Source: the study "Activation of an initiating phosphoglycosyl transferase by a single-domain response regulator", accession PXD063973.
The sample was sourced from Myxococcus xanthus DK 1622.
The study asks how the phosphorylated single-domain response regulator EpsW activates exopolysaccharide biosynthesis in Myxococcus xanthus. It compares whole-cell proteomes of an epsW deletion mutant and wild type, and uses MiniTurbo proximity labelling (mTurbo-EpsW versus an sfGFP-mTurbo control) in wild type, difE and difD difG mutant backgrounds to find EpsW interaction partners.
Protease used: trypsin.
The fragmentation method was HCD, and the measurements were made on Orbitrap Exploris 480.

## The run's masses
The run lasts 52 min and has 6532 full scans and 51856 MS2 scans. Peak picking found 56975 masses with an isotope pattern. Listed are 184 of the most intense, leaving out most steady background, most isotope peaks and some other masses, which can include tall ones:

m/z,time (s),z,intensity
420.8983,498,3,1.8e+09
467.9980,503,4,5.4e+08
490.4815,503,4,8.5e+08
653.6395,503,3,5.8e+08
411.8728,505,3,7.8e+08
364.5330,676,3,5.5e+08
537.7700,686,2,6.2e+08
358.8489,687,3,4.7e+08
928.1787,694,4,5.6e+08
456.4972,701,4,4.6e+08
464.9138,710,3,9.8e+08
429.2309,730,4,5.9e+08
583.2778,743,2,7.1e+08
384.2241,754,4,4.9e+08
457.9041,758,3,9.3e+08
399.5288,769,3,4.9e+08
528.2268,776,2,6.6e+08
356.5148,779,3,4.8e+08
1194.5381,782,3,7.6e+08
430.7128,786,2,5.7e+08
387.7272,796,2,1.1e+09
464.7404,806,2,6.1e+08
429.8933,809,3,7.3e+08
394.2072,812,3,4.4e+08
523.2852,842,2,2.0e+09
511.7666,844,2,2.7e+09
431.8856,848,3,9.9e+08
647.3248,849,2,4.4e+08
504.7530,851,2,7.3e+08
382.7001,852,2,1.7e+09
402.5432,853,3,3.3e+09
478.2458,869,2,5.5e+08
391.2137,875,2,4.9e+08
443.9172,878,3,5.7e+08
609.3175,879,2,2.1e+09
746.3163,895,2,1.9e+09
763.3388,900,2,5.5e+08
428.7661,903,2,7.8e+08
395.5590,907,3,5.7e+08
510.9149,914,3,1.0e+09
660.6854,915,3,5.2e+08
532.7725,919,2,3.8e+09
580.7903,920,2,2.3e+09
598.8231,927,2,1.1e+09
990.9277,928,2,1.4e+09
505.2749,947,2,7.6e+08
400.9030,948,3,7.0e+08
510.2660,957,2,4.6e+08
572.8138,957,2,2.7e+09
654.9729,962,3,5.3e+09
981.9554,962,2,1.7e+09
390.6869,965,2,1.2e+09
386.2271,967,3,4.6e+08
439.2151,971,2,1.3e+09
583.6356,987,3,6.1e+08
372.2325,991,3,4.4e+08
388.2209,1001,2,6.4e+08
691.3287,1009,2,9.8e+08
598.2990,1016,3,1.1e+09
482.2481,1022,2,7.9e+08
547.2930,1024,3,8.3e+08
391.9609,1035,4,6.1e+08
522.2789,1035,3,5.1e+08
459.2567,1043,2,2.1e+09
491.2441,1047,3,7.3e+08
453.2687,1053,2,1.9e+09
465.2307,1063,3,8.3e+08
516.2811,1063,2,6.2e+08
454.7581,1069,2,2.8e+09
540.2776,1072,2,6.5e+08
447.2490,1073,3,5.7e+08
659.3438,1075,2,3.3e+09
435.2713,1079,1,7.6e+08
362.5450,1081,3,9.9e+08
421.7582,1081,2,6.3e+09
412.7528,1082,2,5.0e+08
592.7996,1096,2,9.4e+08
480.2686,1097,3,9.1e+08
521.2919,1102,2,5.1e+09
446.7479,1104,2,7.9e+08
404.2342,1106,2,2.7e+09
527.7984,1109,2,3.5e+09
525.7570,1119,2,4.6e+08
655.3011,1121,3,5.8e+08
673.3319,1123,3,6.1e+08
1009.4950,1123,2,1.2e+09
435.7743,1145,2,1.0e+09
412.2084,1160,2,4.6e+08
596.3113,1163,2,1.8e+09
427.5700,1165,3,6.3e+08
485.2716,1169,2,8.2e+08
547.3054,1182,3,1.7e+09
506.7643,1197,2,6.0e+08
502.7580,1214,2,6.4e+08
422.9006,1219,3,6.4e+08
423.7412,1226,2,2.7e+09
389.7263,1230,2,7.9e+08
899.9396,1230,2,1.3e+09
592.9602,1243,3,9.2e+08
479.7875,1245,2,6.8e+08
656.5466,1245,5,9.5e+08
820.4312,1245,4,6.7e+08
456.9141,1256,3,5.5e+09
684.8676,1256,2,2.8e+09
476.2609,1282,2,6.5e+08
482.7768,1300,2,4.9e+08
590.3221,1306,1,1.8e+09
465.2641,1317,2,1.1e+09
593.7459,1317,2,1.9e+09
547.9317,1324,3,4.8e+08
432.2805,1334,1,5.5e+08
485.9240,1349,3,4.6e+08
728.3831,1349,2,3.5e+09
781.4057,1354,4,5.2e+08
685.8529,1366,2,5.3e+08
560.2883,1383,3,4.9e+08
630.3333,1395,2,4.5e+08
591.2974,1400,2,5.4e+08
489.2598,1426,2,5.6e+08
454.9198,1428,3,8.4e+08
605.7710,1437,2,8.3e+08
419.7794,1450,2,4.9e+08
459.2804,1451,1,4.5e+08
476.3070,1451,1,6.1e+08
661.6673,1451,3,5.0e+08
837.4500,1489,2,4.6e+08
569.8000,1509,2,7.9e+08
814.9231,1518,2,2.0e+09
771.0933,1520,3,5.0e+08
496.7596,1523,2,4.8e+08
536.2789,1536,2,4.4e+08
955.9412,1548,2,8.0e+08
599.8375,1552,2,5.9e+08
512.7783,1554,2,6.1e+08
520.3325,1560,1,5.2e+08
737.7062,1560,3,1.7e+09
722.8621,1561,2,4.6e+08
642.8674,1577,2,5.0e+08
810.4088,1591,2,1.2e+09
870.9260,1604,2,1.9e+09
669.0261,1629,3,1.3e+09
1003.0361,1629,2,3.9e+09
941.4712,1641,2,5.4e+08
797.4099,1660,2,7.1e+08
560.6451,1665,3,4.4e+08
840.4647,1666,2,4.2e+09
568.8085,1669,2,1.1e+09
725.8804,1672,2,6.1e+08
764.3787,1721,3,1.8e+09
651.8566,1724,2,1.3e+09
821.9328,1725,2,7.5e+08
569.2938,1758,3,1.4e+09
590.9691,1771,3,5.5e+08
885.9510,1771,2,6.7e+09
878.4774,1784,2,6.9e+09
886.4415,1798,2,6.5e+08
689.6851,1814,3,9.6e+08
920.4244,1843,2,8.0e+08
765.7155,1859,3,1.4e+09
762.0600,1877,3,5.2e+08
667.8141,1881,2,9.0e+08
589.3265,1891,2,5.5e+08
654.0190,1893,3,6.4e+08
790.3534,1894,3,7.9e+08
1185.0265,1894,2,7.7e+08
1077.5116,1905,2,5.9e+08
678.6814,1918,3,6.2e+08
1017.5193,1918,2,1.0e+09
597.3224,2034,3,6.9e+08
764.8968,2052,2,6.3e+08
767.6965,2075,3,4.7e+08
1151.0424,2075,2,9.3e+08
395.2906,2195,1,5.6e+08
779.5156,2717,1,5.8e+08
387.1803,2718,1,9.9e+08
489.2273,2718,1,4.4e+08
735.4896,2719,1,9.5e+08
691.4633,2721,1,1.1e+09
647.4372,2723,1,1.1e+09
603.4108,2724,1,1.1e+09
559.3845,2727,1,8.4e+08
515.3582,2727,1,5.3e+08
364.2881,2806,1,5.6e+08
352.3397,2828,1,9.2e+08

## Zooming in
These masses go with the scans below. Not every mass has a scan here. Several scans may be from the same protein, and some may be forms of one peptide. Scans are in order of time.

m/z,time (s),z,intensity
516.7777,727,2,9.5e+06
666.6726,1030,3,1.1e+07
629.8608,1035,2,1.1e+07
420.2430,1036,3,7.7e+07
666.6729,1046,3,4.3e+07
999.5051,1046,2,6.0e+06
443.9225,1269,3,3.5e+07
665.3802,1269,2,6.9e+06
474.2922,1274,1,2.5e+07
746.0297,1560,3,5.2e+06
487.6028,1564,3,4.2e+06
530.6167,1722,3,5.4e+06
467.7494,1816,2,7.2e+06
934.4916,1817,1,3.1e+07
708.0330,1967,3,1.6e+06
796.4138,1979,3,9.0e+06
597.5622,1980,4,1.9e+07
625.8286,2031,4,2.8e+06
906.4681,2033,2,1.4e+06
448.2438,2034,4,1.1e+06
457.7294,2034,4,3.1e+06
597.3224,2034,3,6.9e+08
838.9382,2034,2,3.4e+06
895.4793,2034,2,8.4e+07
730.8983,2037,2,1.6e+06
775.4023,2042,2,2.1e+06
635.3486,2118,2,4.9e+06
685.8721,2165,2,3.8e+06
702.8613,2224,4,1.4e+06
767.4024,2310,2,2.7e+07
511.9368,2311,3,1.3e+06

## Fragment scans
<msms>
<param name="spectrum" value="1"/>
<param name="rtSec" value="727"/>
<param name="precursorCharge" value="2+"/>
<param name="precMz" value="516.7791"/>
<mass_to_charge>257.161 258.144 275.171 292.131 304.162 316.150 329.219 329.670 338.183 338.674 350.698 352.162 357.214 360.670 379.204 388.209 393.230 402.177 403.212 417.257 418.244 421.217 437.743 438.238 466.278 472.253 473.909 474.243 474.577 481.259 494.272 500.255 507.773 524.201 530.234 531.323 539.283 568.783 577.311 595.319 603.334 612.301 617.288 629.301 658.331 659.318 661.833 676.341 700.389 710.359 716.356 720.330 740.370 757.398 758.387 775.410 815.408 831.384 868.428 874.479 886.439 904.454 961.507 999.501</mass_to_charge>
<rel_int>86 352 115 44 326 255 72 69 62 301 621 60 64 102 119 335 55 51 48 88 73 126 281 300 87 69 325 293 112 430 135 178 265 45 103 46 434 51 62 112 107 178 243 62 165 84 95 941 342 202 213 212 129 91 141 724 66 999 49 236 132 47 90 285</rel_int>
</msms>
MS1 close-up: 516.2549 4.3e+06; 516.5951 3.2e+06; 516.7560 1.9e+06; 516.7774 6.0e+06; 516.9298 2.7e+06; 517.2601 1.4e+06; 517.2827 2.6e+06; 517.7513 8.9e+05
Matches:
1. ASVVHTYQK	almost certain
Protein: Propionyl-CoA carboxylase, alpha subunit (pccA, Q1DDA2)
Assigned peaks:
m/z 275.17: y2
m/z 438.24: y3
m/z 539.28: y4
m/z 676.34: y5
m/z 338.67: y5++
m/z 775.41: y6
m/z 388.21: y6++
m/z 874.48: y7
m/z 437.74: y7++
m/z 961.51: y8
m/z 481.26: y8++
m/z 258.14: b3
m/z 357.21: b4
m/z 494.27: b5
m/z 595.32: b6
m/z 758.39: b7
m/z 886.44: b8
m/z 257.16: y2-H2O
m/z 658.33: y5-H2O
m/z 659.32: y5-NH3
m/z 329.67: y5-H2O++
m/z 757.40: y6-H2O
m/z 379.20: y6-H2O++
m/z 472.25: y8-H2O++
m/z 577.31: b6-H2O
m/z 740.37: b7-H2O
m/z 868.43: b8-H2O
m/z 329.22: a4
m/z 466.28: a5
m/z 507.77: precursor-H2O++
m/z 292.13: internal-YQ
m/z 338.18: internal-VHT
m/z 402.18: internal-HTY
m/z 530.23: internal-HTYQ

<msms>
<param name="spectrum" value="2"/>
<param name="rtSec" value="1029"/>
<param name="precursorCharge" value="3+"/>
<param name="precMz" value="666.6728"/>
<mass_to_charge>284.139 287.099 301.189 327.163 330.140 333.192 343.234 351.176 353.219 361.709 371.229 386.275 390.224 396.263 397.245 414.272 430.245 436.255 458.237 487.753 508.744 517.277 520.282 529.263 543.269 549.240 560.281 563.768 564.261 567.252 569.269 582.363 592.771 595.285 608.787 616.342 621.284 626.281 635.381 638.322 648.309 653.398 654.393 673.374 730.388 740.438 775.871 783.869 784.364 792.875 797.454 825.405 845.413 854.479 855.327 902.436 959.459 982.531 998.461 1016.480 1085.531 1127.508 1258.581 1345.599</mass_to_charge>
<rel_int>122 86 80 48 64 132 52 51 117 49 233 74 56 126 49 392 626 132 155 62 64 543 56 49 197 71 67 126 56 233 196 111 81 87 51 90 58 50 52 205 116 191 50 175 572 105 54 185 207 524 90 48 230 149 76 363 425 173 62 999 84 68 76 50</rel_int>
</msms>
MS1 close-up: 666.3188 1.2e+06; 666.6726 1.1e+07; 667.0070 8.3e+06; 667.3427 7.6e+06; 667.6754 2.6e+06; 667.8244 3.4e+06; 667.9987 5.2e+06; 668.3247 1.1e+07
Matches:
1. AKTLPAASGGQGGGN(+0.98)GGVSPWK	almost certain
Protein: Propionyl-CoA carboxylase, alpha subunit (pccA, Q1DDA2)
Assigned peaks:
m/z 333.19: y2
m/z 430.25: y3
m/z 517.28: y4
m/z 616.34: y5
m/z 673.37: y6
m/z 730.39: y7
m/z 845.41: y8
m/z 902.44: y9
m/z 959.46: y10
m/z 1016.48: y11
m/z 508.74: y11++
m/z 1258.58: y14
m/z 792.88: y18++
m/z 301.19: b3
m/z 414.27: b4
m/z 582.36: b6
m/z 653.40: b7
m/z 740.44: b8
m/z 797.45: b9
m/z 854.48: b10
m/z 982.53: b11
m/z 520.28: b12++
m/z 998.46: y11-H2O
m/z 1127.51: y12-NH3
m/z 563.77: y12-H2O++
m/z 564.26: y12-NH3++
m/z 592.77: y13-NH3++
m/z 621.28: y14-NH3++
m/z 783.87: y18-H2O++
m/z 784.36: y18-NH3++
m/z 396.26: b4-H2O
m/z 397.25: b4-NH3
m/z 361.71: b8-H2O++
m/z 390.22: b9-H2O++
m/z 386.28: a4
m/z 284.14: internal-PW
m/z 287.10: internal-GGGN(+0.98)
m/z 330.14: internal-SGGQ
m/z 343.23: internal-KTL
m/z 353.22: internal-LPAA

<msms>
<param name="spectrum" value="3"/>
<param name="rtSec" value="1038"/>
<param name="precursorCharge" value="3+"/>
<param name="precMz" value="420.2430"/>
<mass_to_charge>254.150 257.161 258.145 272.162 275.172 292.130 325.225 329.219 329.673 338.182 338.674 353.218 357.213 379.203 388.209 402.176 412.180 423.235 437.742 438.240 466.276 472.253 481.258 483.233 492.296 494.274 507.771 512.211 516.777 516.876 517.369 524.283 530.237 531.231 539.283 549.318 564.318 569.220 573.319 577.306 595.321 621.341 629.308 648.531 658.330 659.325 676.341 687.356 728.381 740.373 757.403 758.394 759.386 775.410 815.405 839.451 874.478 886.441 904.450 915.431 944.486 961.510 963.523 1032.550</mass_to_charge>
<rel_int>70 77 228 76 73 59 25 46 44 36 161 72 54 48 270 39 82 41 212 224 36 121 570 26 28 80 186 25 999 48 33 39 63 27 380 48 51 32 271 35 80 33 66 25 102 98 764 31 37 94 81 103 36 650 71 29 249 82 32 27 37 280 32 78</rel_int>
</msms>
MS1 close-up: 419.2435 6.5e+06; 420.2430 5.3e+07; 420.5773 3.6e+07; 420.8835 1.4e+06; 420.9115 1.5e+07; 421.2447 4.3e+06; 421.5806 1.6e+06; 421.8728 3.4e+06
Against scan 1, this peptide measures about 226.16 Da heavier. Recurring here: that scan's y5, y5++, y6, y6++, y7, y7++, y8 and y8++.
Matches:
1. LLASVVHTYQK	almost certain
Protein: Propionyl-CoA carboxylase, alpha subunit (pccA, Q1DDA2)
Assigned peaks:
m/z 275.17: y2
m/z 539.28: y4
m/z 676.34: y5
m/z 338.67: y5++
m/z 775.41: y6
m/z 388.21: y6++
m/z 874.48: y7
m/z 437.74: y7++
m/z 961.51: y8
m/z 481.26: y8++
m/z 1032.55: y9
m/z 516.78: y9++
m/z 573.32: y10++
m/z 257.16: y2-H2O
m/z 258.15: y2-NH3
m/z 658.33: y5-H2O
m/z 329.67: y5-H2O++
m/z 757.40: y6-H2O
m/z 379.20: y6-H2O++
m/z 944.49: y8-NH3
m/z 472.25: y8-H2O++
m/z 507.77: y9-H2O++
m/z 564.32: y10-H2O++
m/z 254.15: internal-LAS-H2O
m/z 272.16: internal-LAS
m/z 292.13: internal-YQ
m/z 338.18: internal-VHT
m/z 357.21: internal-ASVV
m/z 402.18: internal-HTY
m/z 423.24: internal-SVVH
m/z 530.24: internal-HTYQ
m/z 438.24: y7++ M+1

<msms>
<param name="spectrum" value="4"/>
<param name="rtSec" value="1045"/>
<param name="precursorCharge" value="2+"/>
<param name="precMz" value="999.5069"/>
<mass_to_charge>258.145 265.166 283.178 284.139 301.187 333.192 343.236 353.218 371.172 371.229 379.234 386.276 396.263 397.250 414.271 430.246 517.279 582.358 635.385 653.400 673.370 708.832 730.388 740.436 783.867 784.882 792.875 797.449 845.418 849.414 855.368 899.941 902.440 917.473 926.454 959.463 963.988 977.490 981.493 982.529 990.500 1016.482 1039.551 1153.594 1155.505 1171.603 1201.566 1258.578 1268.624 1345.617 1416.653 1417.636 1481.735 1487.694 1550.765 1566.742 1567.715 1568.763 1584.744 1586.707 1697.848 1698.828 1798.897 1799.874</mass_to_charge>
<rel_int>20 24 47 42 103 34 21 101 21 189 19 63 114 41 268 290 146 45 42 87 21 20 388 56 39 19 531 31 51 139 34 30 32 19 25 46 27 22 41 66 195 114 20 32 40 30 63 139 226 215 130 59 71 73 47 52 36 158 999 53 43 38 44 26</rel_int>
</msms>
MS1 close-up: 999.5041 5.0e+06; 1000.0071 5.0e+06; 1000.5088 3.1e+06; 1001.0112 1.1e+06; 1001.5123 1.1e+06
The same neutral mass as scan 2, at another charge and at about the same time. Shared peaks include scan 2's y6, y7, y8, y9, y10, y11, y14 and y18++.
Matches:
1. AKTLPAASGGQGGGN(+0.98)GGVSPWK	almost certain
Protein: Propionyl-CoA carboxylase, alpha subunit (pccA, Q1DDA2)
Assigned peaks:
m/z 333.19: y2
m/z 430.25: y3
m/z 517.28: y4
m/z 673.37: y6
m/z 730.39: y7
m/z 845.42: y8
m/z 902.44: y9
m/z 959.46: y10
m/z 1016.48: y11
m/z 1201.57: y13
m/z 1258.58: y14
m/z 1345.62: y15
m/z 1416.65: y16
m/z 708.83: y16++
m/z 1487.69: y17
m/z 1584.74: y18
m/z 792.88: y18++
m/z 1697.85: y19
m/z 849.41: y19++
m/z 1798.90: y20
m/z 899.94: y20++
m/z 963.99: y21++
m/z 301.19: b3
m/z 414.27: b4
m/z 582.36: b6
m/z 653.40: b7
m/z 740.44: b8
m/z 797.45: b9
m/z 982.53: b11
m/z 1039.55: b12
m/z 1153.59: b14
m/z 1268.62: b15
m/z 1481.74: b18
m/z 1568.76: b19
m/z 784.88: b19++
m/z 926.45: b21++
m/z 1566.74: y18-H2O
m/z 1567.72: y18-NH3
m/z 783.87: y18-H2O++
m/z 283.18: b3-H2O
m/z 396.26: b4-H2O
m/z 397.25: b4-NH3
m/z 635.39: b7-H2O
m/z 1550.77: b19-H2O
m/z 386.28: a4
m/z 990.50: precursor-H2O++
m/z 284.14: internal-PW
m/z 343.24: internal-KTL
m/z 353.22: internal-LPAA
m/z 371.17: internal-SPW

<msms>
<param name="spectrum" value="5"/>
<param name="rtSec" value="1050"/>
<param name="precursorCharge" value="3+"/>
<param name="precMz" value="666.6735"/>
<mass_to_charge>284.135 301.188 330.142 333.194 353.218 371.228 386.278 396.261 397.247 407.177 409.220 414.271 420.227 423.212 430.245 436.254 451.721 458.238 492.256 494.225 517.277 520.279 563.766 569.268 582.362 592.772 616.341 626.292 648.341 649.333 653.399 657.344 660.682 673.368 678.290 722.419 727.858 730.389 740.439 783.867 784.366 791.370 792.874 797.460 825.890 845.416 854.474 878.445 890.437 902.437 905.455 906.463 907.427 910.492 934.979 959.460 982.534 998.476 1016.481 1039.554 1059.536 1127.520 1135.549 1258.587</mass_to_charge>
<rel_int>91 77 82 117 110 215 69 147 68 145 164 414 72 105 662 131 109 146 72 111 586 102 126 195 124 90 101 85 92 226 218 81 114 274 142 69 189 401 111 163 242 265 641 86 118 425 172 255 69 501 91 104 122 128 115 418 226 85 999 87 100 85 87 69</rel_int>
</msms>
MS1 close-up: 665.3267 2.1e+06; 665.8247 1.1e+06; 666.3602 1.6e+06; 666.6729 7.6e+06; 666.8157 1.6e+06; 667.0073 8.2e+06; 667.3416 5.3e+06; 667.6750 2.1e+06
The same neutral mass as scan 4, in a different charge state and at about the same time. Recurring here: scan 4's y6, y7, y8, y9, y10, y11, y14 and y18++.
Matches:
1. AKTLPAASGGQGGGN(+0.98)GGVSPWK	almost certain
Protein: Propionyl-CoA carboxylase, alpha subunit (pccA, Q1DDA2)
Assigned peaks:
m/z 333.19: y2
m/z 430.25: y3
m/z 517.28: y4
m/z 616.34: y5
m/z 673.37: y6
m/z 730.39: y7
m/z 845.42: y8
m/z 423.21: y8++
m/z 902.44: y9
m/z 451.72: y9++
m/z 959.46: y10
m/z 1016.48: y11
m/z 1258.59: y14
m/z 792.87: y18++
m/z 301.19: b3
m/z 414.27: b4
m/z 582.36: b6
m/z 653.40: b7
m/z 797.46: b9
m/z 854.47: b10
m/z 982.53: b11
m/z 1039.55: b12
m/z 520.28: b12++
m/z 998.48: y11-H2O
m/z 1127.52: y12-NH3
m/z 563.77: y12-H2O++
m/z 592.77: y13-NH3++
m/z 783.87: y18-H2O++
m/z 784.37: y18-NH3++
m/z 396.26: b4-H2O
m/z 397.25: b4-NH3
m/z 722.42: b8-H2O
m/z 386.28: a4
m/z 330.14: internal-SGGQ
m/z 353.22: internal-LPAA

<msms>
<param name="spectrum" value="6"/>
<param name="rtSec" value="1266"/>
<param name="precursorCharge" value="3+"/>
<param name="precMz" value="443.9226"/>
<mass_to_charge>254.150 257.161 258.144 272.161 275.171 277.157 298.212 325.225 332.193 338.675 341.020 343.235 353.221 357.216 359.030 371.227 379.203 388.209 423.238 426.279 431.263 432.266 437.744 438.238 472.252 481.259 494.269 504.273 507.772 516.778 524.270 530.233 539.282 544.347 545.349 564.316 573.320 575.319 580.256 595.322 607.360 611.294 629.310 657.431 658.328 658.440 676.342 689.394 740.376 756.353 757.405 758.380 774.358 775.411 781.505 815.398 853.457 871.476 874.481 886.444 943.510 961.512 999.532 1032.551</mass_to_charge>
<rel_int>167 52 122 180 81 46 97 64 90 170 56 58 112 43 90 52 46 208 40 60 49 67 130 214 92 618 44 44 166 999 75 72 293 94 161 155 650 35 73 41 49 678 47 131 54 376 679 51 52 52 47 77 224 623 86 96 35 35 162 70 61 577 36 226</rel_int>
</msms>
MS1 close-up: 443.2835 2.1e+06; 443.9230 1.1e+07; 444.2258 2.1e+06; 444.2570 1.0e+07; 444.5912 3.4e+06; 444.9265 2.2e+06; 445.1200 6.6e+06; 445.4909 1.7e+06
Relative to scan 3, this peptide measures about 71.04 Da heavier. Shared peaks include that scan's y6++, y7, y7++, y8, y8++, y9, y9++ and y10++.
Matches:
1. ALLASVVHTYQK	almost certain
Protein: Propionyl-CoA carboxylase, alpha subunit (pccA, Q1DDA2)
Assigned peaks:
m/z 275.17: y2
m/z 438.24: y3
m/z 539.28: y4
m/z 676.34: y5
m/z 338.68: y5++
m/z 775.41: y6
m/z 388.21: y6++
m/z 874.48: y7
m/z 437.74: y7++
m/z 961.51: y8
m/z 481.26: y8++
m/z 1032.55: y9
m/z 516.78: y9++
m/z 573.32: y10++
m/z 298.21: b3
m/z 257.16: y2-H2O
m/z 258.14: y2-NH3
m/z 658.33: y5-H2O
m/z 757.41: y6-H2O
m/z 758.38: y6-NH3
m/z 379.20: y6-H2O++
m/z 943.51: y8-H2O
m/z 472.25: y8-H2O++
m/z 507.77: y9-H2O++
m/z 564.32: y10-H2O++
m/z 254.15: internal-LAS-H2O
m/z 272.16: internal-LAS
m/z 357.22: internal-ASVV
m/z 371.23: internal-LASV
m/z 423.24: internal-SVVH
m/z 530.23: internal-HTYQ

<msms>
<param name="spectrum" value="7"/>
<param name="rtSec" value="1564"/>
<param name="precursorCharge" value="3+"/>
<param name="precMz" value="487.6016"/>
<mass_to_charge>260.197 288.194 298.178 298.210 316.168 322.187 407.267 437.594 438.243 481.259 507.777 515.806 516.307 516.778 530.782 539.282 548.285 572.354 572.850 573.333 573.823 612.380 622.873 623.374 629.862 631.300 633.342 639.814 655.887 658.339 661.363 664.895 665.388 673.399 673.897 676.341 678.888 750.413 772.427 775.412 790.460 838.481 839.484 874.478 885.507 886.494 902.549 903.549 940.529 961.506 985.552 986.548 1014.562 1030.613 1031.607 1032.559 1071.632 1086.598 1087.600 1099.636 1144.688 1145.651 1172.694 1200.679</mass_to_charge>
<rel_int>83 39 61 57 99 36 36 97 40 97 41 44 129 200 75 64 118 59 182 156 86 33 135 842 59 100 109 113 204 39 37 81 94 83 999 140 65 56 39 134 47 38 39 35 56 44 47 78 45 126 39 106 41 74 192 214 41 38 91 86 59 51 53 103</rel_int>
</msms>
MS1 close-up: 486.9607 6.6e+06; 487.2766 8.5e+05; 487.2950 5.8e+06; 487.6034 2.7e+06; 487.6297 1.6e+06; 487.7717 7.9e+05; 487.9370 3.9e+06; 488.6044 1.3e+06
Compared with scan 6, this peptide measures about 131.04 Da heavier. Shared peaks include scan 6's y4, y5, y6, y7, y8, y8++, y9 and y9++.
Matches:
1. MALLASVVHTYQK	almost certain
Protein: Propionyl-CoA carboxylase, alpha subunit (pccA, Q1DDA2)
Assigned peaks:
m/z 539.28: y4
m/z 676.34: y5
m/z 775.41: y6
m/z 874.48: y7
m/z 961.51: y8
m/z 481.26: y8++
m/z 1032.56: y9
m/z 516.78: y9++
m/z 629.86: y11++
m/z 665.39: y12++
m/z 316.17: b3
m/z 658.34: y5-H2O
m/z 507.78: y9-H2O++

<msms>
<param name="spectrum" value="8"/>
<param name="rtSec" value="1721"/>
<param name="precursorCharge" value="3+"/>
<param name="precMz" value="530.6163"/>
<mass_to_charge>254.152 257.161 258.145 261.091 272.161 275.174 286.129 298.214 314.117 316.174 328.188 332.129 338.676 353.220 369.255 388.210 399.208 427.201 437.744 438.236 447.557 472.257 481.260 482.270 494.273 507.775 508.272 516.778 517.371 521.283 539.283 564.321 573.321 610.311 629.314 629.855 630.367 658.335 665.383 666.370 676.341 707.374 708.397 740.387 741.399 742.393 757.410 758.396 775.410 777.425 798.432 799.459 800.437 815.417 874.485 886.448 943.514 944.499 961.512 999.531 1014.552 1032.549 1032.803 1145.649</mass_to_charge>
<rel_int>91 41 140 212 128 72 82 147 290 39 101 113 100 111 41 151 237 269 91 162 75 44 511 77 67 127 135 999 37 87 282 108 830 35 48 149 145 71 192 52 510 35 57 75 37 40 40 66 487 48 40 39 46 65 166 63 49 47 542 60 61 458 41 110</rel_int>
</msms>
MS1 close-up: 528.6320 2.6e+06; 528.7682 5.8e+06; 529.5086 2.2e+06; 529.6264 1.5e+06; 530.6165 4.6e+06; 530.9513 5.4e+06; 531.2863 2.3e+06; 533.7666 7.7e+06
Compared with scan 7, this peptide measures about 129.04 Da heavier. The peaks in common include that scan's y6, y7, y8, y8++, y9, y9++, y11++ and y12++.
Matches:
1. EMALLASVVHTYQK	almost certain
Protein: Propionyl-CoA carboxylase, alpha subunit (pccA, Q1DDA2)
Assigned peaks:
m/z 275.17: y2
m/z 438.24: y3
m/z 539.28: y4
m/z 676.34: y5
m/z 338.68: y5++
m/z 775.41: y6
m/z 388.21: y6++
m/z 874.49: y7
m/z 437.74: y7++
m/z 961.51: y8
m/z 481.26: y8++
m/z 1032.55: y9
m/z 516.78: y9++
m/z 1145.65: y10
m/z 573.32: y10++
m/z 629.86: y11++
m/z 665.38: y12++
m/z 261.09: b2
m/z 332.13: b3
m/z 658.34: b12++
m/z 257.16: y2-H2O
m/z 258.15: y2-NH3
m/z 757.41: y6-H2O
m/z 943.51: y8-H2O
m/z 944.50: y8-NH3
m/z 472.26: y8-H2O++
m/z 1014.55: y9-H2O
m/z 507.78: y9-H2O++
m/z 508.27: y9-NH3++
m/z 564.32: y10-H2O++
m/z 314.12: b3-H2O
m/z 427.20: b4-H2O
m/z 254.15: internal-LAS-H2O
m/z 272.16: internal-LAS
m/z 298.21: internal-ALL

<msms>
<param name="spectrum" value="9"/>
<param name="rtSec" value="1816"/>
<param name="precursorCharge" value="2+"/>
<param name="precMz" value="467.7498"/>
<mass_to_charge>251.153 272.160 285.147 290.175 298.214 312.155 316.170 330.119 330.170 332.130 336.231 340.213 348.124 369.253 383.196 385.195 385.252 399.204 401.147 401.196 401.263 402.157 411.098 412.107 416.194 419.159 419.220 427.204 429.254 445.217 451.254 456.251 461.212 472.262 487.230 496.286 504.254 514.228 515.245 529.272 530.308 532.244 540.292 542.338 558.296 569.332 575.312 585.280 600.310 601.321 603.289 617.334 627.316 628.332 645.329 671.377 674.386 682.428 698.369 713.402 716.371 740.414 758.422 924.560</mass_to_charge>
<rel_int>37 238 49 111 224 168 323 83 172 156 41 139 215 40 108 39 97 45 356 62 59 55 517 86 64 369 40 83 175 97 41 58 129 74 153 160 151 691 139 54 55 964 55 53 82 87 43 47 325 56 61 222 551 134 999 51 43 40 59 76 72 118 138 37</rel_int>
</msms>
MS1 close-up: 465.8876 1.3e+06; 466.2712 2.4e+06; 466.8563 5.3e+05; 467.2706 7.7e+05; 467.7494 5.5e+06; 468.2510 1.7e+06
Matches:
1. LSEMALLAS	highly likely
Protein: Propionyl-CoA carboxylase, alpha subunit (pccA, Q1DDA2)
Assigned peaks:
m/z 290.18: y3
m/z 330.17: b3
m/z 461.21: b4
m/z 532.24: b5
m/z 645.33: b6
m/z 758.42: b7
m/z 272.16: y3-H2O
m/z 385.25: y4-H2O
m/z 716.37: y7-H2O
m/z 312.16: b3-H2O
m/z 627.32: b6-H2O
m/z 740.41: b7-H2O
m/z 504.25: a5
m/z 298.21: internal-ALL
m/z 316.17: internal-MAL
m/z 332.13: internal-EMA
m/z 348.12: internal-SEM
m/z 369.25: internal-ALLA
m/z 429.25: internal-MALL
m/z 445.22: internal-EMAL

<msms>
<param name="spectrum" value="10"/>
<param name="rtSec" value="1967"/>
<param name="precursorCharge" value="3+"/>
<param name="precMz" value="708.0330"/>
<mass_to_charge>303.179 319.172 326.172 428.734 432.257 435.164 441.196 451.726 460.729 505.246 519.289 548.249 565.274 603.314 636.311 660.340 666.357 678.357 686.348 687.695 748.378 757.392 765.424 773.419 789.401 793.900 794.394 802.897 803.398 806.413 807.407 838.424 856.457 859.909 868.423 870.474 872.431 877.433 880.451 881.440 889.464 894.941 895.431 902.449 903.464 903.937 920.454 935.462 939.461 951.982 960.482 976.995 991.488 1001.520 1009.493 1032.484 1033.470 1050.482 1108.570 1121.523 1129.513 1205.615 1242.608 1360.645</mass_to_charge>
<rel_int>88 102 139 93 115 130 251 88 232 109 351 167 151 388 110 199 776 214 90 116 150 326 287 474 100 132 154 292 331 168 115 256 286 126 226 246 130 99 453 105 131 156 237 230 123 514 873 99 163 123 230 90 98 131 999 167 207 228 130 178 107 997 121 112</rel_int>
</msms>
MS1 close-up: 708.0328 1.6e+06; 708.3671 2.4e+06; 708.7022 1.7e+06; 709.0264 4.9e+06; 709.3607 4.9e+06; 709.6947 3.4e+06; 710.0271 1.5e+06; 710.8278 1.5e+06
Matches:
1. QHDALLGAEDPKLSEMALLA	highly likely
Protein: Propionyl-CoA carboxylase, alpha subunit (pccA, Q1DDA2)
Assigned peaks:
m/z 565.27: b5
m/z 678.36: b6
m/z 806.41: b8
m/z 935.46: b9
m/z 1050.48: b10
m/z 802.90: b15++
m/z 868.42: b16++
m/z 903.94: b17++
m/z 960.48: b18++
m/z 435.16: b4-NH3
m/z 548.25: b5-NH3
m/z 660.34: b6-H2O
m/z 789.40: b8-NH3
m/z 1032.48: b10-H2O
m/z 1033.47: b10-NH3
m/z 1129.51: b11-H2O
m/z 686.35: b13-NH3++
m/z 793.90: b15-H2O++
m/z 794.39: b15-NH3++
m/z 859.91: b16-NH3++
m/z 894.94: b17-H2O++
m/z 895.43: b17-NH3++
m/z 951.98: b18-NH3++
m/z 803.40: b15++ M+1

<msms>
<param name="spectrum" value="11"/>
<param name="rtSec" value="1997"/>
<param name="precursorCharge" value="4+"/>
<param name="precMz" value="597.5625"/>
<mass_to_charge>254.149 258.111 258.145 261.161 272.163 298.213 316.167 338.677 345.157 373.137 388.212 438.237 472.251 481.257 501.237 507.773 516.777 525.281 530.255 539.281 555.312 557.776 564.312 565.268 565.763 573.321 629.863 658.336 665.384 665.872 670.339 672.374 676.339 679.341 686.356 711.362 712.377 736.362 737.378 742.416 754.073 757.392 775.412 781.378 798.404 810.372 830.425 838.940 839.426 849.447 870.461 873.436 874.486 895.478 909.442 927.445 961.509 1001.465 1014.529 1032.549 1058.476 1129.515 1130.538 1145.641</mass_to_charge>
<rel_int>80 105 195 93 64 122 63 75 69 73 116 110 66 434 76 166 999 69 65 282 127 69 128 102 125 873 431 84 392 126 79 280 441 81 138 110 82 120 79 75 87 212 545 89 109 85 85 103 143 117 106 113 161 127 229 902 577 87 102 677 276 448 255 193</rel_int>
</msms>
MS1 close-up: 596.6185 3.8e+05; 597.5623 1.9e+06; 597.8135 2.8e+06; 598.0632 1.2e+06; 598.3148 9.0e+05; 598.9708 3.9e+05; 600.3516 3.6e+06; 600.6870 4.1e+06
Against scan 8, this peptide measures about 797.39 Da heavier. The peaks in common include that scan's y8, y8++, y9, y9++, y10, y10++, y11++ and y12++. Shifted by that mass: that scan's b2 to 1058.48 (b10 here), b3 to 1129.52 (b11 here).
Matches:
1. GAEDPKLSEMALLASVVHTYQK	almost certain
Protein: Propionyl-CoA carboxylase, alpha subunit (pccA, Q1DDA2)
Assigned peaks:
m/z 438.24: y3
m/z 539.28: y4
m/z 676.34: y5
m/z 338.68: y5++
m/z 775.41: y6
m/z 388.21: y6++
m/z 874.49: y7
m/z 961.51: y8
m/z 481.26: y8++
m/z 1032.55: y9
m/z 516.78: y9++
m/z 1145.64: y10
m/z 573.32: y10++
m/z 629.86: y11++
m/z 665.38: y12++
m/z 838.94: y15++
m/z 895.48: y16++
m/z 672.37: y18+++
m/z 258.11: b3
m/z 373.14: b4
m/z 711.36: b7
m/z 798.40: b8
m/z 927.45: b9
m/z 1058.48: b10
m/z 1129.52: b11
m/z 565.27: b11++
m/z 757.39: b15++
m/z 258.15: y2-NH3
m/z 658.34: y5-H2O
m/z 472.25: y8-H2O++
m/z 1014.53: y9-H2O
m/z 507.77: y9-H2O++
m/z 564.31: y10-H2O++
m/z 830.43: y15-NH3++
m/z 781.38: b8-NH3
m/z 909.44: b9-H2O
m/z 254.15: internal-LAS-H2O
m/z 272.16: internal-LAS
m/z 298.21: internal-ALL
m/z 555.31: internal-PKLSE
m/z 686.36: internal-PKLSEM

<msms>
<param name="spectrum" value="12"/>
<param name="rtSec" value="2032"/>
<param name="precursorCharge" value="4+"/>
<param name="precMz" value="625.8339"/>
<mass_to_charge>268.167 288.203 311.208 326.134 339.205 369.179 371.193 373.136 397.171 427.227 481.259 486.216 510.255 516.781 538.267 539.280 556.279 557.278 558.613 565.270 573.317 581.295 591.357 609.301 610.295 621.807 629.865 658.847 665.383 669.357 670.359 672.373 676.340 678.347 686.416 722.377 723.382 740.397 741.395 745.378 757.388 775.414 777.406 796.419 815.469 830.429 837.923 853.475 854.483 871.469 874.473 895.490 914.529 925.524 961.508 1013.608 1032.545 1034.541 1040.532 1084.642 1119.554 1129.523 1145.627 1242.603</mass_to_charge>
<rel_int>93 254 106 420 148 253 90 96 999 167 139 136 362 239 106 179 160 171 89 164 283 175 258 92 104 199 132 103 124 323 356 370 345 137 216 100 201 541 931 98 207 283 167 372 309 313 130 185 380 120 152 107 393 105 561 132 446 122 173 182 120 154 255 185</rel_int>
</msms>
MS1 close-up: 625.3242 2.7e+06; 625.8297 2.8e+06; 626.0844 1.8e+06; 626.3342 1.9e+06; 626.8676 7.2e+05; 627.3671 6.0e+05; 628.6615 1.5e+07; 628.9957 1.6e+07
Against scan 11, this peptide measures about 113.09 Da heavier. Recurring here: scan 11's y9, y9++, y10, y10++, y11++, y12++, y16++ and y18+++. Shifted by that mass, divided by the ion's charge: that scan's b3 to 371.19 (b4 here), b4 to 486.22 (b5 here), b9 to 1040.53 (b10 here), b11 to 1242.60 (b12 here), b11++ to 621.81 (b12++ here).
Matches:
1. LGAEDPKLSEMALLASVVHTYQK	almost certain
Protein: Propionyl-CoA carboxylase, alpha subunit (pccA, Q1DDA2)
Assigned peaks:
m/z 539.28: y4
m/z 676.34: y5
m/z 775.41: y6
m/z 874.47: y7
m/z 961.51: y8
m/z 481.26: y8++
m/z 1032.55: y9
m/z 516.78: y9++
m/z 1145.63: y10
m/z 573.32: y10++
m/z 629.87: y11++
m/z 665.38: y12++
m/z 895.49: y16++
m/z 672.37: y18+++
m/z 777.41: y21+++
m/z 796.42: y22+++
m/z 371.19: b4
m/z 486.22: b5
m/z 1040.53: b10
m/z 1242.60: b12
m/z 621.81: b12++
m/z 678.35: b13++
m/z 757.39: y6-H2O
m/z 722.38: y13-NH3++
m/z 830.43: y15-NH3++
m/z 565.27: b6-H2O
m/z 373.14: internal-GAED

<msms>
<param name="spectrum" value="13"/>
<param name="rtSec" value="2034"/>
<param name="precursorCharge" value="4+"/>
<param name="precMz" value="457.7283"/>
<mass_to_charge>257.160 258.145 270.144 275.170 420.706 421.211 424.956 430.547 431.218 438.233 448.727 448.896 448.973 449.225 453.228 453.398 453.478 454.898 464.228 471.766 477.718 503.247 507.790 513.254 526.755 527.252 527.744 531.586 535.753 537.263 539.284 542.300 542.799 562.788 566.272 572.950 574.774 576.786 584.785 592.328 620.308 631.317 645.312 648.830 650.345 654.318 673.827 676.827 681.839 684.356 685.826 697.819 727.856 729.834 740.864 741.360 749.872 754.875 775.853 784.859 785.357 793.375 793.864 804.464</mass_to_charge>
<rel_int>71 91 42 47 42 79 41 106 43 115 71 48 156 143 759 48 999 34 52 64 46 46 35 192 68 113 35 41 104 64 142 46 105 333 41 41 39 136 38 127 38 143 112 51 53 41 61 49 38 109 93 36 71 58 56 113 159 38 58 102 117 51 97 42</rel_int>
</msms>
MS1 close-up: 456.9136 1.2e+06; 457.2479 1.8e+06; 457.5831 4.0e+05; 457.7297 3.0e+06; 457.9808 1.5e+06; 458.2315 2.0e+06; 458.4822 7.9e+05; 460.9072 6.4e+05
Matches: no confident match

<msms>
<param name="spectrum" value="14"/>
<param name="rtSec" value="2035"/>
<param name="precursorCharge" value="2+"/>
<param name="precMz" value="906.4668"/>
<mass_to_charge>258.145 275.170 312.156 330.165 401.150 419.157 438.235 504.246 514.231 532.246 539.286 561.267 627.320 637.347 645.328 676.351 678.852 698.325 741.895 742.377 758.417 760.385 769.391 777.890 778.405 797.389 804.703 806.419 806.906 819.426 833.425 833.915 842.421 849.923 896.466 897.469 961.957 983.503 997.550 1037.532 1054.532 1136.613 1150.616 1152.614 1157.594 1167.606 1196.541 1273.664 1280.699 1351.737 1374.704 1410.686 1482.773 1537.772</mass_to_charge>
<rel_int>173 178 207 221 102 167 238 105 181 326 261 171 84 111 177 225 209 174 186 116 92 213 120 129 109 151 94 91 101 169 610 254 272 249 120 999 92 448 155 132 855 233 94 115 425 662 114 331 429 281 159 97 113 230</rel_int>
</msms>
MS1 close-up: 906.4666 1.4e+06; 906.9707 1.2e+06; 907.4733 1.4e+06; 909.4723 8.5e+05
Matches: unassigned

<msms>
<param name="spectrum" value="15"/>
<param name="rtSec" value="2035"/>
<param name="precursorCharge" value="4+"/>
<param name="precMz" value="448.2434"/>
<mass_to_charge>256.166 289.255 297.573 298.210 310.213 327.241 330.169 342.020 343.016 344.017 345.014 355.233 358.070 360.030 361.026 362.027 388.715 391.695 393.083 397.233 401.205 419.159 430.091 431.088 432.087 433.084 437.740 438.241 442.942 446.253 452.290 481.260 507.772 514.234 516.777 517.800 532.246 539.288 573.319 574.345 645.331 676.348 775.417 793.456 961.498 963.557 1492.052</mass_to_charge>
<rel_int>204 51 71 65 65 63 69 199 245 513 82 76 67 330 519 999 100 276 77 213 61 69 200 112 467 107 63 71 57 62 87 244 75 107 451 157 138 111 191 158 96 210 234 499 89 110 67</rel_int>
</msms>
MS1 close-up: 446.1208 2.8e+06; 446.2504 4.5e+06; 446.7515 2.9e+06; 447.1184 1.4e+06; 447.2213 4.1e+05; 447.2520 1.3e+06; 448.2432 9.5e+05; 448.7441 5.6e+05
Relative to scan 8, the neutral mass is about 200.12 Da heavier. The peaks in common include that scan's y4, y5, y6, y7++, y8, y8++, y9++ and y10++. Moved by the same mass: scan 8's b3 to 532.25 (b5 here).
Matches:
1. LSEMALLASVVHTYQK	almost certain
Protein: Propionyl-CoA carboxylase, alpha subunit (pccA, Q1DDA2)
Assigned peaks:
m/z 438.24: y3
m/z 539.29: y4
m/z 676.35: y5
m/z 775.42: y6
m/z 437.74: y7++
m/z 961.50: y8
m/z 481.26: y8++
m/z 516.78: y9++
m/z 573.32: y10++
m/z 330.17: b3
m/z 532.25: b5
m/z 645.33: b6
m/z 507.77: y9-H2O++
m/z 514.23: b5-H2O
m/z 419.16: internal-SEMA

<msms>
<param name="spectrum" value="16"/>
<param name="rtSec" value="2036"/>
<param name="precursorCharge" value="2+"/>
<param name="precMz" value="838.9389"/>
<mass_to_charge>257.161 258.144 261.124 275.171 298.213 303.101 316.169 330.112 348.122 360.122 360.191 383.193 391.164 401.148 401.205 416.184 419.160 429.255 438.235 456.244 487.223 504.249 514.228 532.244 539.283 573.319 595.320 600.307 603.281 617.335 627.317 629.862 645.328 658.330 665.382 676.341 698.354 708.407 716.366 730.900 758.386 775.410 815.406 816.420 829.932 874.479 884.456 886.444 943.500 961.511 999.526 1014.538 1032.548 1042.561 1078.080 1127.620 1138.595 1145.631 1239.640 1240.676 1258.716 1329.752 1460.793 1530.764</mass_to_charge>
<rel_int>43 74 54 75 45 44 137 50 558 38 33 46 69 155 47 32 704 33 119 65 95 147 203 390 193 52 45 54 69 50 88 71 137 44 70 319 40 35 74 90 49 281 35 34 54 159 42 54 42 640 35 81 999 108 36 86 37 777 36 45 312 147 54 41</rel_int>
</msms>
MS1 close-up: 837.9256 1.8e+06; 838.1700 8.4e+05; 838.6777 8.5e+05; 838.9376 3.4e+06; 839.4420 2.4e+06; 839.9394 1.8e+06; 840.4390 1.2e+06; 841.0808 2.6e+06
Compared with scan 8, this peptide measures about 87.04 Da heavier. Shared peaks include that scan's y6, y7, y8, y9, y10, y10++, y11++ and y12++. Moved by the same mass: that scan's b2 to 348.12 (b3 here), b3 to 419.16 (b4 here).
Matches:
1. SEMALLASVVHTYQK	almost certain
Protein: Propionyl-CoA carboxylase, alpha subunit (pccA, Q1DDA2)
Assigned peaks:
m/z 275.17: y2
m/z 438.24: y3
m/z 539.28: y4
m/z 676.34: y5
m/z 775.41: y6
m/z 874.48: y7
m/z 961.51: y8
m/z 1032.55: y9
m/z 1145.63: y10
m/z 573.32: y10++
m/z 1258.72: y11
m/z 629.86: y11++
m/z 1329.75: y12
m/z 665.38: y12++
m/z 1460.79: y13
m/z 730.90: y13++
m/z 348.12: b3
m/z 419.16: b4
m/z 532.24: b5
m/z 645.33: b6
m/z 716.37: b7
m/z 1138.60: b11
m/z 1239.64: b12
m/z 1530.76: b14
m/z 257.16: y2-H2O
m/z 258.14: y2-NH3
m/z 658.33: y5-H2O
m/z 758.39: y6-NH3
m/z 943.50: y8-H2O
m/z 1014.54: y9-H2O
m/z 1127.62: y10-H2O
m/z 330.11: b3-H2O
m/z 401.15: b4-H2O
m/z 514.23: b5-H2O
m/z 627.32: b6-H2O
m/z 698.35: b7-H2O
m/z 884.46: b9-H2O
m/z 391.16: a4
m/z 504.25: a5
m/z 617.34: a6
m/z 829.93: precursor-H2O++
m/z 298.21: internal-ALL
m/z 316.17: internal-MAL
m/z 429.26: internal-MALL

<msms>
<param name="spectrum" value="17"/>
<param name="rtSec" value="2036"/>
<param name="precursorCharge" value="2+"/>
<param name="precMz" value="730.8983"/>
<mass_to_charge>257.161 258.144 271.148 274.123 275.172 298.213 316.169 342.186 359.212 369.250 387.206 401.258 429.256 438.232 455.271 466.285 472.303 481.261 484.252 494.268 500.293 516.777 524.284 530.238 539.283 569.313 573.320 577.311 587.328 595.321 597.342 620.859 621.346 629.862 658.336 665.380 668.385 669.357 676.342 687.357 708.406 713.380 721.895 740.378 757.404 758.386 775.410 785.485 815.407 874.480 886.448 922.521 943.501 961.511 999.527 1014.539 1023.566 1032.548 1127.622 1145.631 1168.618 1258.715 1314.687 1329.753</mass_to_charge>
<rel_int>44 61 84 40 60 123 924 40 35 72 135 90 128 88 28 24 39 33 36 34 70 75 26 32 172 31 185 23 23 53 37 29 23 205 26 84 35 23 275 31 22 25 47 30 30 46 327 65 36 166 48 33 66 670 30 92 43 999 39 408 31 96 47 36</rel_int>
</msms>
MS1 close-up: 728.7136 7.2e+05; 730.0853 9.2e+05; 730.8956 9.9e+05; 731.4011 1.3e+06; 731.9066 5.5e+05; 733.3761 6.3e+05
The same neutral mass as scan 7, in a different charge state, but 8 min later. Shared peaks include scan 7's y6, y7, y8, y8++, y9, y9++, y11++ and y12++.
Matches:
1. MALLASVVHTYQK	almost certain
Protein: Propionyl-CoA carboxylase, alpha subunit (pccA, Q1DDA2)
Assigned peaks:
m/z 275.17: y2
m/z 438.23: y3
m/z 539.28: y4
m/z 676.34: y5
m/z 775.41: y6
m/z 874.48: y7
m/z 961.51: y8
m/z 481.26: y8++
m/z 1032.55: y9
m/z 516.78: y9++
m/z 1145.63: y10
m/z 573.32: y10++
m/z 1258.72: y11
m/z 629.86: y11++
m/z 1329.75: y12
m/z 665.38: y12++
m/z 316.17: b3
m/z 429.26: b4
m/z 500.29: b5
m/z 587.33: b6
m/z 922.52: b9
m/z 1023.57: b10
m/z 1314.69: b12
m/z 257.16: y2-H2O
m/z 258.14: y2-NH3
m/z 658.34: y5-H2O
m/z 757.40: y6-H2O
m/z 758.39: y6-NH3
m/z 943.50: y8-H2O
m/z 1014.54: y9-H2O
m/z 1127.62: y10-H2O
m/z 620.86: y11-H2O++
m/z 621.35: y11-NH3++
m/z 569.31: b6-H2O
m/z 668.39: b7-H2O
m/z 1168.62: b11-H2O
m/z 401.26: a4
m/z 721.90: precursor-H2O++
m/z 298.21: internal-ALL
m/z 369.25: internal-ALLA
m/z 530.24: internal-HTYQ

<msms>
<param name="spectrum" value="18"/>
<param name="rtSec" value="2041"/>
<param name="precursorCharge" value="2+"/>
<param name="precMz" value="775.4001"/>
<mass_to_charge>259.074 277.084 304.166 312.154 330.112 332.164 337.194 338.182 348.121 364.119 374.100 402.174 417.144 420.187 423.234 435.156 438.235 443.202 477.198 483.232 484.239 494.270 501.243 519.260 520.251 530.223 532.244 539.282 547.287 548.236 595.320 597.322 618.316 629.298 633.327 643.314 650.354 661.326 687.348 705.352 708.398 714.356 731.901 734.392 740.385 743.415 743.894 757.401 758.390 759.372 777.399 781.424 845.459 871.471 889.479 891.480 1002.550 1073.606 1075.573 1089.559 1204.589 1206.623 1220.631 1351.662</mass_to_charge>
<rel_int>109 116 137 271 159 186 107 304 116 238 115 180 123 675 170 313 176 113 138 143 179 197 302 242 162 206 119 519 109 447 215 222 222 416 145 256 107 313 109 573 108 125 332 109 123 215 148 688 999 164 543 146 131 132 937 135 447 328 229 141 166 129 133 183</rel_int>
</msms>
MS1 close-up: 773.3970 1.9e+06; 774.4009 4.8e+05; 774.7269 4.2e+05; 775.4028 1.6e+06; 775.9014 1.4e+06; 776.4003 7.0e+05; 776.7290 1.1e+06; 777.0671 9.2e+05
Matches:
1. LSEM(+15.99)ALLASVVHTY	almost certain
Protein: Propionyl-CoA carboxylase, alpha subunit (pccA, Q1DDA2)
Assigned peaks:
m/z 420.19: y3
m/z 519.26: y4
m/z 618.32: y5
m/z 705.35: y6
m/z 889.48: y8
m/z 1002.55: y9
m/z 1073.61: y10
m/z 1220.63: y11
m/z 477.20: b4
m/z 548.24: b5
m/z 661.33: b6
m/z 845.46: b8
m/z 402.17: y3-H2O
m/z 501.24: y4-H2O
m/z 687.35: y6-H2O
m/z 758.39: y7-H2O
m/z 871.47: y8-H2O
m/z 312.15: b3-H2O
m/z 484.24: b5-CH4SO
m/z 530.22: b5-H2O
m/z 597.32: b6-CH4SO
m/z 643.31: b6-H2O
m/z 633.33: a6
m/z 259.07: internal-EM(+15.99)-H2O
m/z 277.08: internal-EM(+15.99)
m/z 330.11: internal-EM(+15.99)A-H2O
m/z 332.16: internal-M(+15.99)AL
m/z 338.18: internal-VHT
m/z 348.12: internal-EM(+15.99)A
m/z 364.12: internal-SEM(+15.99)
m/z 423.23: internal-SVVH
m/z 435.16: internal-SEM(+15.99)A

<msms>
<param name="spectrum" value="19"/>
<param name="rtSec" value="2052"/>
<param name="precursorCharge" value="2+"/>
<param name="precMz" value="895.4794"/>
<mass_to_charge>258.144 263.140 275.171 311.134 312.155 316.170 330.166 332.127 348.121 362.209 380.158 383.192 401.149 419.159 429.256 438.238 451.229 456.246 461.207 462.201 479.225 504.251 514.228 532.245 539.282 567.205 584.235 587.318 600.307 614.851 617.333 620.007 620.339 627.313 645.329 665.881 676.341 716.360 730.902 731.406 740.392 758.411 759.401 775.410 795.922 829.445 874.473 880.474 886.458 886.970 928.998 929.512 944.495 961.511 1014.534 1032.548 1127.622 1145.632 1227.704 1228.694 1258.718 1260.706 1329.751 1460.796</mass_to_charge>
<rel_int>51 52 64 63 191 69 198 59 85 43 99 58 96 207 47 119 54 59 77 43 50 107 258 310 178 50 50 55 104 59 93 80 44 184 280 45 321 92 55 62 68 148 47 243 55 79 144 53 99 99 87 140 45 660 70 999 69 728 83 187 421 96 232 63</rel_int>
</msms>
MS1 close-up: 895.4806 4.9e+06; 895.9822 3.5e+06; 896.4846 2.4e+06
Same neutral mass as scan 15, in a different charge state and at about the same time. Shared peaks include that scan's b3, b5, b6, y3, y4, y5, y6 and y8.
Matches:
1. LSEMALLASVVHTYQK	almost certain
Protein: Propionyl-CoA carboxylase, alpha subunit (pccA, Q1DDA2)
Assigned peaks:
m/z 275.17: y2
m/z 438.24: y3
m/z 539.28: y4
m/z 676.34: y5
m/z 775.41: y6
m/z 874.47: y7
m/z 961.51: y8
m/z 1032.55: y9
m/z 1145.63: y10
m/z 1258.72: y11
m/z 1329.75: y12
m/z 1460.80: y13
m/z 730.90: y13++
m/z 330.17: b3
m/z 461.21: b4
m/z 532.25: b5
m/z 645.33: b6
m/z 758.41: b7
m/z 829.45: b8
m/z 258.14: y2-NH3
m/z 1014.53: y9-H2O
m/z 1127.62: y10-H2O
m/z 312.16: b3-H2O
m/z 627.31: b6-H2O
m/z 617.33: b12-H2O++
m/z 504.25: a5
m/z 886.97: precursor-NH3++
m/z 316.17: internal-MAL
m/z 332.13: internal-EMA
m/z 348.12: internal-SEM
m/z 419.16: internal-SEMA
m/z 429.26: internal-MALL
m/z 731.41: y13++ M+1

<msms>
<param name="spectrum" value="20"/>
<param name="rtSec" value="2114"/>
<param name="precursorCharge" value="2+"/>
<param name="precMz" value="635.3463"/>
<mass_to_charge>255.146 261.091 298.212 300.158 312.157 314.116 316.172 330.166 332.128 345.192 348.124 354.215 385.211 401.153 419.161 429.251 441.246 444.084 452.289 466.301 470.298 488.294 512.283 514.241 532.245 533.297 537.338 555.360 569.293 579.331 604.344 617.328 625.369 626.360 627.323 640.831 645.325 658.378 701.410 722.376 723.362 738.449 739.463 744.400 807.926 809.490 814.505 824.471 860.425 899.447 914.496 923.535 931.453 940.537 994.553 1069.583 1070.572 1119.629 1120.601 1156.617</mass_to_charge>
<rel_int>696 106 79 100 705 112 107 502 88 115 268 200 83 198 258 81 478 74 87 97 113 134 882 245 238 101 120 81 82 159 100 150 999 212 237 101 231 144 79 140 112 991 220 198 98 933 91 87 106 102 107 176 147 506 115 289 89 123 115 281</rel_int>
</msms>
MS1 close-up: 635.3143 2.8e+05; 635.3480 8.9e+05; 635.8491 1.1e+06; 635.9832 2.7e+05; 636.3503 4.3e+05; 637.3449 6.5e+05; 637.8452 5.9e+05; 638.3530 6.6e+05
Compared with scan 9, this peptide measures about 335.19 Da heavier. Shared peaks include that scan's b3, b5 and b6. Shifted by that mass: that scan's y3 to 625.37 (y6 here).
Matches:
1. LSEMALLASVVH	almost certain
Protein: Propionyl-CoA carboxylase, alpha subunit (pccA, Q1DDA2)
Assigned peaks:
m/z 255.15: y2
m/z 354.22: y3
m/z 441.25: y4
m/z 512.28: y5
m/z 625.37: y6
m/z 738.45: y7
m/z 809.49: y8
m/z 940.54: y9
m/z 1069.58: y10
m/z 1156.62: y11
m/z 330.17: b3
m/z 532.25: b5
m/z 645.33: b6
m/z 312.16: b3-H2O
m/z 514.24: b5-H2O
m/z 627.32: b6-H2O
m/z 261.09: internal-EM
m/z 298.21: internal-ALL
m/z 314.12: internal-EMA-H2O
m/z 316.17: internal-MAL
m/z 332.13: internal-EMA
m/z 348.12: internal-SEM
m/z 419.16: internal-SEMA
m/z 429.25: internal-MALL

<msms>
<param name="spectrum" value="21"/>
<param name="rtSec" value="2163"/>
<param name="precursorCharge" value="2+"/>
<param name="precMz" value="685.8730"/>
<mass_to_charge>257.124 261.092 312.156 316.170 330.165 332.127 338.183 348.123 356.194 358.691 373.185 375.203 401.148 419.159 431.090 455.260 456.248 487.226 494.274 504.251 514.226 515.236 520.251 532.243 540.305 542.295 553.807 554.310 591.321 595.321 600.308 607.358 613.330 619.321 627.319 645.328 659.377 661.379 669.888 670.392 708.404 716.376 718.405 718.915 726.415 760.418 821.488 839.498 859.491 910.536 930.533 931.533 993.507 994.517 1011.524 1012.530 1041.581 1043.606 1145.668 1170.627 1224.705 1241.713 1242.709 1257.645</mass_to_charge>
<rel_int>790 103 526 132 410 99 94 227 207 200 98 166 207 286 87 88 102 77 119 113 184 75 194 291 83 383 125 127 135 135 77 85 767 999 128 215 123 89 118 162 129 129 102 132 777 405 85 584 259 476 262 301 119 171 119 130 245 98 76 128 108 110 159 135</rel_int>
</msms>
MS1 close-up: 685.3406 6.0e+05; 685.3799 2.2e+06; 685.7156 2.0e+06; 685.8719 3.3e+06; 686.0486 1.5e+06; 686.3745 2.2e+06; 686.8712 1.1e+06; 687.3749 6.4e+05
Against scan 20, this peptide measures about 101.05 Da heavier. Recurring here: that scan's b3, b5 and b6. Moved by the same mass: that scan's y2 to 356.19 (y3 here), y3 to 455.26 (y4 here), y4 to 542.30 (y5 here), y5 to 613.33 (y6 here), y6 to 726.42 (y7 here).
Matches:
1. LSEMALLASVVHT	almost certain
Protein: Propionyl-CoA carboxylase, alpha subunit (pccA, Q1DDA2)
Assigned peaks:
m/z 257.12: y2
m/z 356.19: y3
m/z 455.26: y4
m/z 542.30: y5
m/z 613.33: y6
m/z 726.42: y7
m/z 839.50: y8
m/z 910.54: y9
m/z 1041.58: y10
m/z 1170.63: y11
m/z 1257.65: y12
m/z 330.17: b3
m/z 532.24: b5
m/z 645.33: b6
m/z 338.18: y3-H2O
m/z 595.32: y6-H2O
m/z 708.40: y7-H2O
m/z 821.49: y8-H2O
m/z 312.16: b3-H2O
m/z 627.32: b6-H2O
m/z 504.25: a5
m/z 261.09: internal-EM
m/z 316.17: internal-MAL
m/z 332.13: internal-EMA
m/z 348.12: internal-SEM
m/z 419.16: internal-SEMA

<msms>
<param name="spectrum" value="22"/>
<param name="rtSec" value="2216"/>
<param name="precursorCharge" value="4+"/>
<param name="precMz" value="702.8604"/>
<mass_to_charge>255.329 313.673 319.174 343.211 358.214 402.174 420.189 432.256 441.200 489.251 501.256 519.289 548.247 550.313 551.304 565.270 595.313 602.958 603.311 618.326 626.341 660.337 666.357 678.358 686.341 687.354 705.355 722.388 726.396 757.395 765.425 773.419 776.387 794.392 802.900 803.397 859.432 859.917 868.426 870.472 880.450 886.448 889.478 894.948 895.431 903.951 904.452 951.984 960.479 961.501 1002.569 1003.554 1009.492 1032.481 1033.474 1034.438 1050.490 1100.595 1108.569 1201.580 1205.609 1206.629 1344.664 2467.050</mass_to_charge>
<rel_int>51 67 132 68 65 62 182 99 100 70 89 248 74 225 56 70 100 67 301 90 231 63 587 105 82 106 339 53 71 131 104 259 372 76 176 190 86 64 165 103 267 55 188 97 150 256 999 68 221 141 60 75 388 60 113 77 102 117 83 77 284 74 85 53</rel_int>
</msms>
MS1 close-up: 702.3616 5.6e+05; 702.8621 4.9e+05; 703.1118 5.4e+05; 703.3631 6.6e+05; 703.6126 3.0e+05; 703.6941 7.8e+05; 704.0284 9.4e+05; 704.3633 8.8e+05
Relative to scan 10, the neutral mass is about 686.34 Da heavier. The peaks in common include that scan's b5, b6, b10, b15++, b16++, b17++ and b18++.
Matches:
1. QHDALLGAEDPKLSEMALLASVVHTY	highly likely
Protein: Propionyl-CoA carboxylase, alpha subunit (pccA, Q1DDA2)
Assigned peaks:
m/z 420.19: y3
m/z 618.33: y5
m/z 705.36: y6
m/z 776.39: y7
m/z 889.48: y8
m/z 1002.57: y9
m/z 565.27: b5
m/z 678.36: b6
m/z 1050.49: b10
m/z 802.90: b15++
m/z 868.43: b16++
m/z 903.95: b17++
m/z 602.96: b17+++
m/z 960.48: b18++
m/z 402.17: y3-H2O
m/z 687.35: y6-H2O
m/z 548.25: b5-NH3
m/z 660.34: b6-H2O
m/z 1032.48: b10-H2O
m/z 1033.47: b10-NH3
m/z 686.34: b13-NH3++
m/z 794.39: b15-NH3++
m/z 859.92: b16-NH3++
m/z 894.95: b17-H2O++
m/z 895.43: b17-NH3++
m/z 951.98: b18-NH3++
m/z 803.40: b15++ M+1

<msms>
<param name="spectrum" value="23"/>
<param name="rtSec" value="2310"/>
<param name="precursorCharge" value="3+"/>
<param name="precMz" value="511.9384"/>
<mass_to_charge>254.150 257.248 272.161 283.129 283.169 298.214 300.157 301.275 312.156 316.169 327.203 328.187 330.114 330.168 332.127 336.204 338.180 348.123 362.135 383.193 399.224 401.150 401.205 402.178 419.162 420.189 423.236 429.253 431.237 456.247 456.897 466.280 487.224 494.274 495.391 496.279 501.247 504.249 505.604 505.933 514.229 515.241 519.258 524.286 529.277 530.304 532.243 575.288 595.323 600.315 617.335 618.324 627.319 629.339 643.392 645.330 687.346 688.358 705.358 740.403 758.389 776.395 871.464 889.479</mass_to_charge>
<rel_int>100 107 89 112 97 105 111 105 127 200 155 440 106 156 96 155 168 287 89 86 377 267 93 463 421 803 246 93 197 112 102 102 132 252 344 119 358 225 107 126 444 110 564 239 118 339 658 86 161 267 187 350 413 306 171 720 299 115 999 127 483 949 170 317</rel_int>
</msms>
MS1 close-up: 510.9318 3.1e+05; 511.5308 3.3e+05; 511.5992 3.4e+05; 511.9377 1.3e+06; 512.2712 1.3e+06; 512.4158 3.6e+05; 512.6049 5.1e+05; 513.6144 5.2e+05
Against scan 18, the neutral mass is about 15.99 Da lighter. The peaks in common include scan 18's y3, y4, y5, y6 and y8. Moved by the same mass: that scan's b5 to 532.24, b6 to 645.33.
Matches:
1. LSEMALLASVVHTY	almost certain
Protein: Propionyl-CoA carboxylase, alpha subunit (pccA, Q1DDA2)
Assigned peaks:
m/z 283.13: y2
m/z 420.19: y3
m/z 519.26: y4
m/z 618.32: y5
m/z 705.36: y6
m/z 776.40: y7
m/z 889.48: y8
m/z 330.17: b3
m/z 532.24: b5
m/z 645.33: b6
m/z 402.18: y3-H2O
m/z 501.25: y4-H2O
m/z 600.32: y5-H2O
m/z 687.35: y6-H2O
m/z 758.39: y7-H2O
m/z 871.46: y8-H2O
m/z 312.16: b3-H2O
m/z 514.23: b5-H2O
m/z 627.32: b6-H2O
m/z 740.40: b7-H2O
m/z 617.34: b12-H2O++
m/z 504.25: a5
m/z 505.93: precursor-H2O+++
m/z 254.15: internal-LAS-H2O
m/z 272.16: internal-LAS
m/z 298.21: internal-ALL
m/z 316.17: internal-MAL
m/z 330.11: internal-SEM-H2O
m/z 332.13: internal-EMA
m/z 336.20: internal-VVH
m/z 348.12: internal-SEM
m/z 419.16: internal-SEMA
m/z 423.24: internal-SVVH
m/z 429.25: internal-MALL

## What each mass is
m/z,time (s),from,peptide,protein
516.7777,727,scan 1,ASVVHTYQK,pccA
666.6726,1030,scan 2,AKTLPAASGGQGGGN(+0.98)GGVSPWK,pccA
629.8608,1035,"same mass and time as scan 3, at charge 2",LLASVVHTYQK,pccA
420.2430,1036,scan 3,LLASVVHTYQK,pccA
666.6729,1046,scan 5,AKTLPAASGGQGGGN(+0.98)GGVSPWK,pccA
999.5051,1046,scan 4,AKTLPAASGGQGGGN(+0.98)GGVSPWK,pccA
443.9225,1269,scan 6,ALLASVVHTYQK,pccA
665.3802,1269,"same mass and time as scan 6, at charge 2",ALLASVVHTYQK,pccA
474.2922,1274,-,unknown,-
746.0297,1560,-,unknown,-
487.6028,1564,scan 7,MALLASVVHTYQK,pccA
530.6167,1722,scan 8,EMALLASVVHTYQK,pccA
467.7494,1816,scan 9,LSEMALLAS,pccA
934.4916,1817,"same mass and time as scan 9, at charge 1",LSEMALLAS,pccA
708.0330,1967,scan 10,QHDALLGAEDPKLSEMALLA,pccA
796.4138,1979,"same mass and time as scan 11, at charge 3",GAEDPKLSEMALLASVVHTYQK,pccA
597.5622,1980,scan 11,GAEDPKLSEMALLASVVHTYQK,pccA
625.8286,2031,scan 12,LGAEDPKLSEMALLASVVHTYQK,pccA
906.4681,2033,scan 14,unknown,-
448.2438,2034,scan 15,LSEMALLASVVHTYQK,pccA
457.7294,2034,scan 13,unknown,-
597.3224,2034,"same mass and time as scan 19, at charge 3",LSEMALLASVVHTYQK,pccA
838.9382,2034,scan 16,SEMALLASVVHTYQK,pccA
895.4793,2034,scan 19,LSEMALLASVVHTYQK,pccA
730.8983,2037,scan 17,MALLASVVHTYQK,pccA
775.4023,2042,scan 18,LSEM(+15.99)ALLASVVHTY,pccA
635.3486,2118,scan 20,LSEMALLASVVH,pccA
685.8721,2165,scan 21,LSEMALLASVVHT,pccA
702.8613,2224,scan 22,QHDALLGAEDPKLSEMALLASVVHTY,pccA
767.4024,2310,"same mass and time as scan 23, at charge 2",LSEMALLASVVHTY,pccA
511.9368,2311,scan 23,LSEMALLASVVHTY,pccA

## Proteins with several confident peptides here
- Scans 1, 2, 3, 4, 5, 6, 7, 8, 9, 10, 11, 12, 15, 16, 17, 18, 19, 20, 21, 22 and 23: 16 peptides of Propionyl-CoA carboxylase, alpha subunit (pccA, Q1DDA2). These scans cover residues 445-472 and 477-498 of its 505 residues.